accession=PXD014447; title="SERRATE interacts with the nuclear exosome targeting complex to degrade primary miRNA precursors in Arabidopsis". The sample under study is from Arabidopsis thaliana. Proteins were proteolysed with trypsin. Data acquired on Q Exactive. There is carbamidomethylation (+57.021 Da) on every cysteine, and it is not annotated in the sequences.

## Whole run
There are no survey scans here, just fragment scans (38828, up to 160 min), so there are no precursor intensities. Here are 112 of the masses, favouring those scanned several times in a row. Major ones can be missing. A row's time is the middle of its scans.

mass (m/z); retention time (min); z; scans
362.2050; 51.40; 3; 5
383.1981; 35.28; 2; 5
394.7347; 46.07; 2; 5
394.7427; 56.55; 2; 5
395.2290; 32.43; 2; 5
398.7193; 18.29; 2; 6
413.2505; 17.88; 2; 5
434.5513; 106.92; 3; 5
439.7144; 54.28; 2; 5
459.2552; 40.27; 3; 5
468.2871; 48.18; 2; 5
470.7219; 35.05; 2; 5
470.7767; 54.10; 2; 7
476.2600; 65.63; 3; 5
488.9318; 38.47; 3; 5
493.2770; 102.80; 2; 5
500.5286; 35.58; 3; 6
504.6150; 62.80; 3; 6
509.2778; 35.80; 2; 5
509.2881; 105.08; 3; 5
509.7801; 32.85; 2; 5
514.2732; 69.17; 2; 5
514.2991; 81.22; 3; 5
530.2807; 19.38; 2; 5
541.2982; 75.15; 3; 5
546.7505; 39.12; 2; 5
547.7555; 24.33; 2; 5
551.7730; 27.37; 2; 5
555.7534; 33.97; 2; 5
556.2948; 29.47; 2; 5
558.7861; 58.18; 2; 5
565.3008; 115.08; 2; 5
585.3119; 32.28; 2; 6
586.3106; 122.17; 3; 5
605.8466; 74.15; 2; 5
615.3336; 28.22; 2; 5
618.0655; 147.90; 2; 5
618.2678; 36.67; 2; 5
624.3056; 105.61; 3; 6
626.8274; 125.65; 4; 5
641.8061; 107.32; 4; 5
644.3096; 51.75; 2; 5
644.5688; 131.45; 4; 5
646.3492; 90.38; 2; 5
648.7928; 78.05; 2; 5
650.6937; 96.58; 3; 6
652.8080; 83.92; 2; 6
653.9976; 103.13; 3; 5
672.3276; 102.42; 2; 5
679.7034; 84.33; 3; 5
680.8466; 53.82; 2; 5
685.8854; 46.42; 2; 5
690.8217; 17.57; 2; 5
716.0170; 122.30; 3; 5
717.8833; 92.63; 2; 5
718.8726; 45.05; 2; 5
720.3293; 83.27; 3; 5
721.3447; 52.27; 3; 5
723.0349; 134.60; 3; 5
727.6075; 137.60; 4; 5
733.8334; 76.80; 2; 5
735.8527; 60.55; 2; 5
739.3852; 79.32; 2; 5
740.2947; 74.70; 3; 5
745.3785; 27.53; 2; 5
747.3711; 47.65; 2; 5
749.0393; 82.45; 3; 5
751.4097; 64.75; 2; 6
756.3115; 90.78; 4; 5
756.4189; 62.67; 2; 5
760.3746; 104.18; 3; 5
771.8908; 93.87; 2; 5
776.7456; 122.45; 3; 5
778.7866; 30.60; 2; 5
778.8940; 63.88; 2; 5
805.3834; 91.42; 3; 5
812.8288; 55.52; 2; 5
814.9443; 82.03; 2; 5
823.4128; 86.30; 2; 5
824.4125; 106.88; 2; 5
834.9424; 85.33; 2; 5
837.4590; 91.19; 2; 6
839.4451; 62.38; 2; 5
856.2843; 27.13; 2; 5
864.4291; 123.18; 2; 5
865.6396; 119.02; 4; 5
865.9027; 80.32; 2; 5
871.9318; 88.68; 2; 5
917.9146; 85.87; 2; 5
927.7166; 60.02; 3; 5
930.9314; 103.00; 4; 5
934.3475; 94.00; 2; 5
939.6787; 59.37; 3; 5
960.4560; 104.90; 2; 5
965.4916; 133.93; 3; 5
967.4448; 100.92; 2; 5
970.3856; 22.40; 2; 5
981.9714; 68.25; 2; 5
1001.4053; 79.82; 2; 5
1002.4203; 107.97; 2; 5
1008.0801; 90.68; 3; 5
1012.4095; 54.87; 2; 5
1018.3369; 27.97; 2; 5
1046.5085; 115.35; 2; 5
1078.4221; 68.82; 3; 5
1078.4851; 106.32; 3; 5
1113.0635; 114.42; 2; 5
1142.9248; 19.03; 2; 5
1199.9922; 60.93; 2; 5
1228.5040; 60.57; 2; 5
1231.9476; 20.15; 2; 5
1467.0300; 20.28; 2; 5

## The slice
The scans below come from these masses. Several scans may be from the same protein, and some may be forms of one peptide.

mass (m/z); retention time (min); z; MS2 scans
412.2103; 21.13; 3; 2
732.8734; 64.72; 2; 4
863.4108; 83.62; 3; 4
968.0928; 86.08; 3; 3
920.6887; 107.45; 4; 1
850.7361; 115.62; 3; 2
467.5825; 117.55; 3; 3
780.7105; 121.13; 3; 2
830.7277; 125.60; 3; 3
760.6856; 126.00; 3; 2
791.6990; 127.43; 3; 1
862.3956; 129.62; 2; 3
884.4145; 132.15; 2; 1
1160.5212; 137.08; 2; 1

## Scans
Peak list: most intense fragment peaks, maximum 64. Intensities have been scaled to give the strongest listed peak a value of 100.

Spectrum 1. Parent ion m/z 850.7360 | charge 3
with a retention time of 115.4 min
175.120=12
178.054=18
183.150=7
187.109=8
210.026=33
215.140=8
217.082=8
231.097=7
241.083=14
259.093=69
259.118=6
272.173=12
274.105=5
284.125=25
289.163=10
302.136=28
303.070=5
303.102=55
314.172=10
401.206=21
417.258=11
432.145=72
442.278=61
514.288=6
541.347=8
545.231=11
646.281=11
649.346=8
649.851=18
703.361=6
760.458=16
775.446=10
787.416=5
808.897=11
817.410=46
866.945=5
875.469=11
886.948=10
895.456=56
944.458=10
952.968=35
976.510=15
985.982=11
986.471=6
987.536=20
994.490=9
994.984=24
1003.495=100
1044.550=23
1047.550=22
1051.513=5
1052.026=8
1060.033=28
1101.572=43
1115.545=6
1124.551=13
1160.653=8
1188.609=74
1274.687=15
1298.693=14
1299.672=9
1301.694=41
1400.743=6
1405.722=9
Peak identities: 175.120: y1 +R, 289.163: y2 +N, 417.258: y3 +K, 875.469: y7, 976.510: y8 +T, 1047.550: y9 +A, 1160.653: y10 +L, 1274.687: y11 +N, 1405.722: y12 +M, 703.361: y12^2+, 817.410: y14^2+ +NN, 866.945: y15^2+ +V, 895.456: y16^2+ +G, 952.968: y17^2+ +D, 1003.495: y18^2+ +T, 1060.033: y19^2+ +I, 1124.551: y20^2+ +E, 303.102: b2 +[+42.0106]-ME, 432.145: b3 +E, 545.231: b4 +I, 646.281: b5 +T, 808.897: y14-NH3^2+, 886.948: y16-NH3^2+, 944.458: y17-NH3^2+, 994.490: y18-H2O^2+, 994.984: y18-NH3^2+, 1051.513: y19-NH3^2+, 1115.545: y20-H2O^2+, 215.140: int IT, 217.082: int TD, 231.097: int EE-CO, 241.083: int EE-H2O, 259.093: int EE, 274.105: int TDG
Proposed sequence: [+42.0106]-MEEITDGVNNMNLATDSQKKNR
How sure: 99%
From: Uncharacterized protein At2g34160 (At2g34160, O22969)
Likely co-fragmented peptide: DSVVLSGGPDYAVPLGR/2 at m/z 851.44, with 302.136: b3, 401.206: b4, 442.278: y4, 514.288: b5, 541.347: y5, 775.446: y7, 1044.550: y10, 1101.572: y11, 1188.609: y12, 1301.694: y13

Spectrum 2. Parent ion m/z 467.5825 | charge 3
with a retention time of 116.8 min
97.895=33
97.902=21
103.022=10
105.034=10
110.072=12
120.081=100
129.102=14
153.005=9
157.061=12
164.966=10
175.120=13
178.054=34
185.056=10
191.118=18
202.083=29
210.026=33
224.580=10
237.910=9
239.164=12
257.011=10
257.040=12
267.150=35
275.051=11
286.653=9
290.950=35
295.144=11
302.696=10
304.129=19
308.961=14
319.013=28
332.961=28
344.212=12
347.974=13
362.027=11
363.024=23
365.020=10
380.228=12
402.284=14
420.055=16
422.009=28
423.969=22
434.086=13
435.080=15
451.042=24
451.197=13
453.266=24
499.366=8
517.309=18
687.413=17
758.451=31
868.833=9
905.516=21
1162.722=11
Peak identities: 175.120: y1 +R, 402.284: y3 +KV, 517.309: y4 +D, 687.413: y6 +GI, 344.212: y6^2+, 758.451: y7 +A, 905.516: y8 +F, 453.266: y8^2+, 202.083: b2 +SN, 185.056: b2-NH3, 120.081: imm. F
Proposed sequence: SNFFFAGIDKVR
How sure: 99%
From: 3-hydroxyacyl-[acyl-carrier-protein] dehydratase (At5g10160, Q9LX13)

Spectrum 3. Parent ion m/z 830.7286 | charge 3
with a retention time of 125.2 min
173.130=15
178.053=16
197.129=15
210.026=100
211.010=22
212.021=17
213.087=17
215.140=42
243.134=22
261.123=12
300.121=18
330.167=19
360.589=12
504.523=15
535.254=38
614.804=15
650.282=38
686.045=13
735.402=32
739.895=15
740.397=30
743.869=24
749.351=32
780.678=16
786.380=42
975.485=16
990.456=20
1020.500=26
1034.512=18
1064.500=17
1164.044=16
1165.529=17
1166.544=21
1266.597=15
Peak identities: 535.254: y4, 650.282: y5 +D, 749.351: y6 +V, 1064.500: y9 +DSL, 1165.529: y10 +T, 1266.597: y11 +T, 243.134: b2 +EI, 330.167: b3 +S, 1020.500: b10-H2O, 1164.044: b21-NH3^2+, 215.140: a2, 300.121: int SPD
Proposed sequence: EISPDPKSPSWTTDSLVDWDSK
How sure: 90%
From: Beta-D-glucopyranosyl abscisate beta-glucosidase (BGLU18, Q9SE50)

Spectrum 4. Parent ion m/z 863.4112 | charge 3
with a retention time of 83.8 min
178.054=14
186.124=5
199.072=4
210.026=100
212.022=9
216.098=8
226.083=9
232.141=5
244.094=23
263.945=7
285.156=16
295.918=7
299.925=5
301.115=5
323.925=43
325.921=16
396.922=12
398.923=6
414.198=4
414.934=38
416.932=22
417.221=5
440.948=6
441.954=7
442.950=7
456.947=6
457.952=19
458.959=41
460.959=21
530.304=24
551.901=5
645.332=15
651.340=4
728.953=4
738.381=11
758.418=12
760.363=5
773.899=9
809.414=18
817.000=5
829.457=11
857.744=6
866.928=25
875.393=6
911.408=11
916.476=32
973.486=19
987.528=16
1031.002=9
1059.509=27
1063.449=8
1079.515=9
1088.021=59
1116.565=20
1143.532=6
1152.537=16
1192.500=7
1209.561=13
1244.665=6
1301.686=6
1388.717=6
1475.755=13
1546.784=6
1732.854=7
Peak identities: 417.221: y3 +QNR, 530.304: y4 +L, 645.332: y5 +D, 758.418: y6 +L, 829.457: y7 +A, 916.476: y8 +S, 987.528: y9 +A, 1116.565: y10 +E, 1244.665: y11 +K, 1301.686: y12 +G, 651.340: y12^2+, 1388.717: y13 +S, 1475.755: y14 +S, 738.381: y14^2+, 1546.784: y15 +A, 773.899: y15^2+, 809.414: y16^2+ +A, 1732.854: y17 +D, 866.928: y17^2+, 973.486: y19^2+ +NV, 1031.002: y20^2+ +D, 1059.509: y21^2+ +G, 1088.021: y22^2+ +G, 1152.537: y23^2+ +E, 1209.561: y24^2+ +N, 285.156: b3 +GLN, 414.198: b4 +E, 1079.515: y22-NH3^2+, 1143.532: y23-H2O^2+, 857.744: prec-NH3^3+, 186.124: int GK, 216.098: int NE-CO, 226.083: int NE-H2O, 244.094: int NE, 301.115: int NEG
Proposed sequence: GLNEGGDNVDAASSGKEASALDLQNR
How sure: 99%
From: SART-1 family protein DOT2 (DOT2, Q9LFE0)

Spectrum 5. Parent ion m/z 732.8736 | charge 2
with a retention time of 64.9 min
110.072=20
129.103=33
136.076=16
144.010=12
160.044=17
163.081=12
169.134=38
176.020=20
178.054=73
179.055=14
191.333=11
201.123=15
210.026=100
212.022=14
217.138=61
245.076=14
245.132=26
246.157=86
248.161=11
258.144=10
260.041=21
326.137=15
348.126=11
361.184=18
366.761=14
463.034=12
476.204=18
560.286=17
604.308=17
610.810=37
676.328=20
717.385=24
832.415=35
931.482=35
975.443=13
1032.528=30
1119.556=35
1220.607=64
Peak identities: 246.157: y2 +AR, 361.184: y3 +D, 476.204: y4 +D, 604.308: y5 +K, 717.385: y6 +I, 832.415: y7 +D, 931.482: y8 +V, 1032.528: y9 +T, 1119.556: y10 +S, 560.286: y10^2+, 1220.607: y11 +T, 610.810: y11^2+, 676.328: y12^2+ +M, 245.132: b2 +IM, 217.138: a2, 201.123: int TV
Proposed sequence: IMTSTVDIKDDAR
How sure: 99%
From: Uncharacterized protein At2g34160 (At2g34160, O22969)

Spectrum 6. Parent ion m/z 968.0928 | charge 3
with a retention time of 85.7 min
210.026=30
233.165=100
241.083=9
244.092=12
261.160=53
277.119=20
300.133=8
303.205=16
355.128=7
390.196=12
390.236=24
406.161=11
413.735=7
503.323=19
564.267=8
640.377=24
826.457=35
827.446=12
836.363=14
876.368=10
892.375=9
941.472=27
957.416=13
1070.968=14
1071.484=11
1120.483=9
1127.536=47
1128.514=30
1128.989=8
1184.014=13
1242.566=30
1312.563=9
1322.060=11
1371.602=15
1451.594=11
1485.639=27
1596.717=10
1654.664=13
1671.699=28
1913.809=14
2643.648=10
Peak identities: 303.205: y3 +GVK, 390.236: y4 +S, 503.323: y5 +L, 640.377: y6 +H, 826.457: y8 +GE, 941.472: y9 +D, 1127.536: y11 +GE, 564.267: y11^2+, 1242.566: y12 +D, 1371.602: y13 +E, 1485.639: y14 +N, 1671.699: y16 +GE, 836.363: y16^2+, 1913.809: y18 +NQ, 957.416: y18^2+, 1070.968: y20^2+ +NL, 261.160: b2 +IF, 390.196: b3 +E, 876.368: b7, 1654.664: y16-NH3, 1184.014: y22-NH3^2+, 1312.563: y24-H2O^2+, 233.165: a2, 244.092: int QD, 277.119: int FE, 300.133: int NQG, 406.161: int FEE
Proposed sequence: IFEEQDNLNQGENEDGEDGEHLSGVK
How sure: 99%
From: SART-1 family protein DOT2 (DOT2, Q9LFE0)

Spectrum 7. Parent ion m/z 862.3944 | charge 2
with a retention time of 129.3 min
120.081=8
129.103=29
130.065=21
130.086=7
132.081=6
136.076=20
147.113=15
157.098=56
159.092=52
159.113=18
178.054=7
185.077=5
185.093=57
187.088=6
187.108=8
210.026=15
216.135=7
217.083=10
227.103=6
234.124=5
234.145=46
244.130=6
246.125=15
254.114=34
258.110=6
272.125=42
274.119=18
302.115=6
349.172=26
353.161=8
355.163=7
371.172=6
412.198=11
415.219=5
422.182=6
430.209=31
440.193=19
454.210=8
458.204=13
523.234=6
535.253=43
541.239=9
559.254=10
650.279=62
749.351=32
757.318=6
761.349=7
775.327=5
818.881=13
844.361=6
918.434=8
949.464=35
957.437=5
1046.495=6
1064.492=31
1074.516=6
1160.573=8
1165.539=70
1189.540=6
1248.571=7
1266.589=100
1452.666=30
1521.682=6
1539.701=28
Against scan 3, the neutral mass is about 766.39 Da lighter. Shared peaks include scan 3's y4, y5, y6, y9, y10 and y11.
Peak identities: 147.113: y1 +K, 234.145: y2 +S, 349.172: y3 +D, 535.253: y4 +W, 650.279: y5 +D, 749.351: y6 +V, 949.464: y8 +SL, 1064.492: y9 +D, 1165.539: y10 +T, 1266.589: y11 +T, 1452.666: y12 +W, 1539.701: y13 +S, 818.881: y14^2+ +P, 185.093: b2 +SP, 272.125: b3 +S, 458.204: b4 +W, 559.254: b5 +T, 775.327: b7 +TD, 1074.516: b10 +SLV, 1189.540: b11 +D, 129.103: y1-H2O, 130.086: y1-NH3, 216.135: y2-H2O, 1248.571: y11-H2O, 1521.682: y13-H2O, 761.349: y13-H2O^2+, 254.114: b3-H2O, 440.193: b4-H2O, 541.239: b5-H2O, 757.318: b7-H2O, 957.437: b9-H2O, 157.098: a2, 244.130: a3, 430.209: a4, 217.083: int TD, 246.125: int SW-CO, 274.119: int SW, 302.115: int DW, 353.161: int PSW-H2O, 371.172: int PSW, 415.219: int DSLV, 159.092: imm. W
Proposed sequence: SPSWTTDSLVDWDSK
How sure: 99%
From: Beta-D-glucopyranosyl abscisate beta-glucosidase (BGLU18, Q9SE50)

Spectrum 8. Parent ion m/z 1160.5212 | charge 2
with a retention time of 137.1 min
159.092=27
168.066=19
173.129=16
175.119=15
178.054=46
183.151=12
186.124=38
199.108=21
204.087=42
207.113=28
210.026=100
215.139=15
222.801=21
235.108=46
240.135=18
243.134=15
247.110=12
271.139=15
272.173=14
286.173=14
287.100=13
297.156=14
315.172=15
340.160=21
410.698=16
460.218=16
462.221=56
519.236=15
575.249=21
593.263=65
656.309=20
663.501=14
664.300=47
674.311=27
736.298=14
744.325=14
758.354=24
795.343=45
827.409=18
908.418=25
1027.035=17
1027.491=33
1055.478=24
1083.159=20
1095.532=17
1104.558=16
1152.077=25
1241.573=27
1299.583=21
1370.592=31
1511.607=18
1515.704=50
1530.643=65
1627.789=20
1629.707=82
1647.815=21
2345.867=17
Peak identities: 462.221: y4, 593.263: y5 +M, 664.300: y6 +A, 795.343: y7 +M, 908.418: y8 +L, 1055.478: y9 +F, 1241.573: y11 +GE, 1370.592: y12 +E, 1530.643: y13 +C, 1629.707: y14 +V, 235.108: b2 +AY, 575.249: b6-NH3, 674.311: b7-NH3, 207.113: a2, 271.139: int VGN
Proposed sequence: AYVGNSVVCEGEFLMAMGKEE
How sure: 99%
From: 3-hydroxyacyl-[acyl-carrier-protein] dehydratase (At5g10160, Q9LX13)

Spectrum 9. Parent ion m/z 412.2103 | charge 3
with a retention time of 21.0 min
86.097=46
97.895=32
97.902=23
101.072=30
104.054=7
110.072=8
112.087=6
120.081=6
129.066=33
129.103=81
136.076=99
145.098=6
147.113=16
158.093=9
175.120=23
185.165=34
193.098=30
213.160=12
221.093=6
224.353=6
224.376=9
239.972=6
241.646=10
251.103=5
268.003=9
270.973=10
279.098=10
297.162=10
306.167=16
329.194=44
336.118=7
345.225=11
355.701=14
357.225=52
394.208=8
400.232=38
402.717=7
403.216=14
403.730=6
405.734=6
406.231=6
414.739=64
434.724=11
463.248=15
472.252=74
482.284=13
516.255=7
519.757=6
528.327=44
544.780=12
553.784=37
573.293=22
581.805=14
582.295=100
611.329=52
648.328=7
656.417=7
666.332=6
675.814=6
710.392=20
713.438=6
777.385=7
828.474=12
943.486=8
Peak identities: 175.120: y1 +R, 329.194: y3 +PG, 400.232: y4 +A, 528.327: y5 +K, 656.417: y6 +K, 713.438: y7 +G, 357.225: y7^2+, 828.474: y8 +N[+0.9840], 414.739: y8^2+, 472.252: y9^2+ +D, 553.784: y10^2+ +Y, 582.295: y11^2+ +G, 129.066: b2 +AG, 158.093: y1-NH3, 463.248: y9-H2O^2+, 544.780: y10-H2O^2+, 573.293: y11-H2O^2+, 101.072: a2, 193.098: int GY-CO, 221.093: int GY, 251.103: int YD-CO, 279.098: int YD, 336.118: int GYD, 112.087: imm. R-NH3, 136.076: imm. Y
Proposed sequence: AGYDN[+0.9840]GKKAPGR
How sure: 99%
From: Beta-D-glucopyranosyl abscisate beta-glucosidase (BGLU18, Q9SE50)

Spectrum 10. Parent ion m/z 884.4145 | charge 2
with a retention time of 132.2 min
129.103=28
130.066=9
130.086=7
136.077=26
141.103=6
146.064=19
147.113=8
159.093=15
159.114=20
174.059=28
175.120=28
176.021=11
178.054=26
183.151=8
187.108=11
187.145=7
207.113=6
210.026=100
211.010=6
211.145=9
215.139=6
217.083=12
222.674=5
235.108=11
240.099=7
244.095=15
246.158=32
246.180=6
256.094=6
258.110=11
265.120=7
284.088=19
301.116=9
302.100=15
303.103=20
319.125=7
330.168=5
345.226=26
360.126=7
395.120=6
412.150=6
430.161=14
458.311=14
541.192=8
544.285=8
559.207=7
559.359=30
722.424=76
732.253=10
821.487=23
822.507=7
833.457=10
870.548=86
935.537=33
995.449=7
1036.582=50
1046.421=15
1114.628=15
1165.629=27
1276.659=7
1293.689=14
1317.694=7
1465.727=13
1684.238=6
Peak identities: 175.120: y1 +R, 246.158: y2 +A, 345.226: y3 +V, 458.311: y4 +L, 559.359: y5 +T, 722.424: y6 +Y, 821.487: y7 +V, 935.537: y8 +N, 1036.582: y9 +T, 1165.629: y10 +E, 1293.689: y11 +Q, 1465.727: y13 +GD, 174.059: b1 +[+42.0106]-M, 303.103: b2 +E, 360.126: b3 +G, 732.253: b6 +DQE, 1046.421: b9 +TNV, 1276.659: y11-NH3, 146.064: a1, 187.145: int TL-CO, 215.139: int TL, 240.099: int QE-H2O, 244.095: int DQ, 258.110: int QE, 265.120: int YT, 284.088: int EGD-H2O, 301.116: int GDQ, 302.100: int EGD, 430.161: int EGDQ, 136.077: imm. Y
Proposed sequence: [+42.0106]-MEGDQETNVYTLVAR
How sure: 99%
From: Mitochondrial outer membrane import complex protein METAXIN (MTX1, O64471)

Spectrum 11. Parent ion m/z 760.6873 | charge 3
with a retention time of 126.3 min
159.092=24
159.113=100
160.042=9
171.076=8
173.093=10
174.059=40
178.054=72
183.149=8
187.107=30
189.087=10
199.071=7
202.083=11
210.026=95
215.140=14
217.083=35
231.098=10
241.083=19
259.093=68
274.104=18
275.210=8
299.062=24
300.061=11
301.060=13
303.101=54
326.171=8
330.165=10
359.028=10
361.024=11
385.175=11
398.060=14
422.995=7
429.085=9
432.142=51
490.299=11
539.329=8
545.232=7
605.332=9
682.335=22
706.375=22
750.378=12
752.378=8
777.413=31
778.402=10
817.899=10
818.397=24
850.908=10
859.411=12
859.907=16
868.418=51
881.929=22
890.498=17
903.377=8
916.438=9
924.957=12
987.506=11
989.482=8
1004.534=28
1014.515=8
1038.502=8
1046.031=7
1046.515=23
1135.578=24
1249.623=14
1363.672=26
Compared with scan 1, the neutral mass is about 270.15 Da lighter. The peaks in common include scan 1's b2, b3 and b4. Moved by the same mass: scan 1's y7 to 605.332 (y5 here), y8 to 706.375 (y6 here), y9 to 777.413 (y7 here), y10 to 890.498 (y8 here), y11 to 1004.534 (y9 here).
Peak identities: 275.210: y2 +KK, 490.299: y4 +SQ, 605.332: y5 +D, 706.375: y6 +T, 777.413: y7 +A, 890.498: y8 +L, 1004.534: y9 +N, 1135.578: y10 +M, 1249.623: y11 +N, 1363.672: y12 +N, 682.335: y12^2+, 817.899: y15^2+ +DGV, 868.418: y16^2+ +T, 924.957: y17^2+ +I, 989.482: y18^2+ +E, 174.059: b1 +[+42.0106]-M, 303.101: b2 +E, 432.142: b3 +E, 545.232: b4 +I, 987.506: y9-NH3, 859.411: y16-H2O^2+, 859.907: y16-NH3^2+, 916.438: y17-NH3^2+, 274.104: int TDG, 330.165: int ITD
Proposed sequence: [+42.0106]-MEEITDGVNNMNLATDSQKK
How sure: 99%
From: Uncharacterized protein At2g34160 (At2g34160, O22969)

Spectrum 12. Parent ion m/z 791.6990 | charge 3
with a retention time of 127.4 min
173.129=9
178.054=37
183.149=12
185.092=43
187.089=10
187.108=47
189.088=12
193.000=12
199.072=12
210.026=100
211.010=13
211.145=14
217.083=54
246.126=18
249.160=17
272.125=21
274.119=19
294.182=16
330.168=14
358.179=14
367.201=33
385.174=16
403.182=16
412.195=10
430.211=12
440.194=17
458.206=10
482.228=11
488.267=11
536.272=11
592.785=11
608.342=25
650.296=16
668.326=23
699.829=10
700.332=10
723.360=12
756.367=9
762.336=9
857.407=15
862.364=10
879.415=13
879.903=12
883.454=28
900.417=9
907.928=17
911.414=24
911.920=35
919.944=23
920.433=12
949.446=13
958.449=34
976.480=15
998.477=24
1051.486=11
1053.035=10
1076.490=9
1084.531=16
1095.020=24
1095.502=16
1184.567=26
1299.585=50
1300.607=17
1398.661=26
Compared with scan 7, the neutral mass is about 649.30 Da heavier. Shared peaks include that scan's b2, b3 and b4. Shifted by that mass: scan 7's y2 to 883.454 (y8 here), y3 to 998.477 (y9 here), y4 to 1184.567 (y10 here), y5 to 1299.585 (y11 here), y6 to 1398.661 (y12 here).
Peak identities: 367.201: y3 +GYK, 482.228: y4 +D, 668.326: y6 +SV, 883.454: y8 +SK, 998.477: y9 +D, 1184.567: y10 +W, 592.785: y10^2+, 1299.585: y11 +D, 650.296: y11^2+, 1398.661: y12 +V, 699.829: y12^2+, 756.367: y13^2+ +L, 857.407: y15^2+ +DS, 907.928: y16^2+ +T, 958.449: y17^2+ +T, 1051.486: y18^2+ +W, 1095.020: y19^2+ +S, 185.092: b2 +SP, 272.125: b3 +S, 458.206: b4 +W, 862.364: b8, 949.446: y17-H2O^2+, 440.194: b4-H2O, 430.211: a4, 700.332: y12^2+ M+1
Proposed sequence: SPSWTTDSLVDWDSKSVDGYK
How sure: 99%
From: Beta-D-glucopyranosyl abscisate beta-glucosidase (BGLU18, Q9SE50)

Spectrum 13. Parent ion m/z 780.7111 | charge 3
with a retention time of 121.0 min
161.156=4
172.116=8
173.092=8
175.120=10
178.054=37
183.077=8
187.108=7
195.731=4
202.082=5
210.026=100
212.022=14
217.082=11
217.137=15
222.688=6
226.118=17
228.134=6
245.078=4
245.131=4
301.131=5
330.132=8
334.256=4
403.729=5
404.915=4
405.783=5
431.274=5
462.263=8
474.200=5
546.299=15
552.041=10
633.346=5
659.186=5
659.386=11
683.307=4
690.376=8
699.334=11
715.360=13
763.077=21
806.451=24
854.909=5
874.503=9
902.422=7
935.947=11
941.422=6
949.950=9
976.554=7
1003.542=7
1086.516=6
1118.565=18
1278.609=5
Peak identities: 175.120: y1 +R, 431.274: y4 +AKG, 546.299: y5 +D, 659.386: y6 +L, 806.451: y7 +F, 403.729: y7^2+, 976.554: y9 +GI, 935.947: y17^2+, 699.334: y19^3+ +PQ, 245.131: b2 +ML, 217.137: a2
Proposed sequence: MLPQYDEAATDEGIFLDAKGR
How sure: 90%
From: SART-1 family protein DOT2 (DOT2, Q9LFE0)

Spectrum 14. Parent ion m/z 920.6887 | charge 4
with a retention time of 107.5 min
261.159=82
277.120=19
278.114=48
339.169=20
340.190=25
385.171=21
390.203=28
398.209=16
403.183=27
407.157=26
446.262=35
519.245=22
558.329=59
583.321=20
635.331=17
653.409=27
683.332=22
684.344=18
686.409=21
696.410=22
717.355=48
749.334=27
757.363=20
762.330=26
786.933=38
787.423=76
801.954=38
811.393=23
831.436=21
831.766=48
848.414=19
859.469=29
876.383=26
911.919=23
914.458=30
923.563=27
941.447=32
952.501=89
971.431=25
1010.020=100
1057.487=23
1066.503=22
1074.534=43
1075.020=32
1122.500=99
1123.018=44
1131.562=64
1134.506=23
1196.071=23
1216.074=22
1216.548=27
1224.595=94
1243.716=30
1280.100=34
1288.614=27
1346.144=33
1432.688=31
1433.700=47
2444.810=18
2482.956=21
Peak identities: 446.262: y4, 583.321: y5 +H, 696.410: y6 +L, 923.563: y8 +KV, 801.954: y15^2+, 859.469: y16^2+ +D, 952.501: y18^2+ +GE, 635.331: y18^3+, 1010.020: y19^2+ +D, 1074.534: y20^2+ +E, 1131.562: y21^2+ +N, 1196.071: y22^2+ +E, 1224.595: y23^2+ +G, 1288.614: y24^2+ +Q, 261.159: b2 +IF, 390.203: b3 +E, 519.245: b4 +E, 762.330: b6 +QD, 876.383: b7 +N, 340.190: y6-NH3^2+, 1216.074: y23-NH3^2+, 1280.100: y24-NH3^2+, 277.120: int FE
Proposed sequence: IFEEQDNLNQGENEDGEDGEHLSGVKVLHGLEK picked at isotope +1
How sure: 95%
From: SART-1 family protein DOT2 (DOT2, Q9LFE0)

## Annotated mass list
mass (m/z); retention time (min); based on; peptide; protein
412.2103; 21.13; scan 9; AGYDN[+0.9840]GKKAPGR; BGLU18
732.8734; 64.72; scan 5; IMTSTVDIKDDAR; At2g34160
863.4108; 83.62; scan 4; GLNEGGDNVDAASSGKEASALDLQNR; DOT2
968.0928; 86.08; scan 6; IFEEQDNLNQGENEDGEDGEHLSGVK; DOT2
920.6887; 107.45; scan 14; IFEEQDNLNQGENEDGEDGEHLSGVKVLHGLEK picked at isotope +1; DOT2
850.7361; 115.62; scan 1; [+42.0106]-MEEITDGVNNMNLATDSQKKNR; At2g34160
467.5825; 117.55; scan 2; SNFFFAGIDKVR; 3-hydroxyacyl-[acyl-carrier-protein] dehydratase (Q9LX13)
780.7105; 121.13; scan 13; MLPQYDEAATDEGIFLDAKGR; DOT2
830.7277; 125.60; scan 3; EISPDPKSPSWTTDSLVDWDSK; BGLU18
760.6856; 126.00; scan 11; [+42.0106]-MEEITDGVNNMNLATDSQKK; At2g34160
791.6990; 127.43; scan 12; SPSWTTDSLVDWDSKSVDGYK; BGLU18
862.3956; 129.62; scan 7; SPSWTTDSLVDWDSK; BGLU18
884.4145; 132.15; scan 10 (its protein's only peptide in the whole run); [+42.0106]-MEGDQETNVYTLVAR; MTX1 (rests on one peptide)
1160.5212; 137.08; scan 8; AYVGNSVVCEGEFLMAMGKEE; 3-hydroxyacyl-[acyl-carrier-protein] dehydratase (Q9LX13)

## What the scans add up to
- Scans 1, 5 and 11: 3 peptides of Uncharacterized protein At2g34160 (At2g34160, O22969). These scans cover residues 1-22 and 79-91 of its 130 residues.
- Scans 2 and 8: 2 peptides of 3-hydroxyacyl-[acyl-carrier-protein] dehydratase (At5g10160, Q9LX13). These scans cover residues 155-166 and 199-219 of its 219 residues.
- Scans 3, 7, 9 and 12: 4 peptides of Beta-D-glucopyranosyl abscisate beta-glucosidase (BGLU18, Q9SE50). These scans cover residues 214-225 and 358-385 of its 528 residues.
- Scans 4, 6, 13 and 14: 4 peptides of SART-1 family protein DOT2 (DOT2, Q9LFE0). These scans cover residues 156-181, 226-258 and 326-346 of its 820 residues.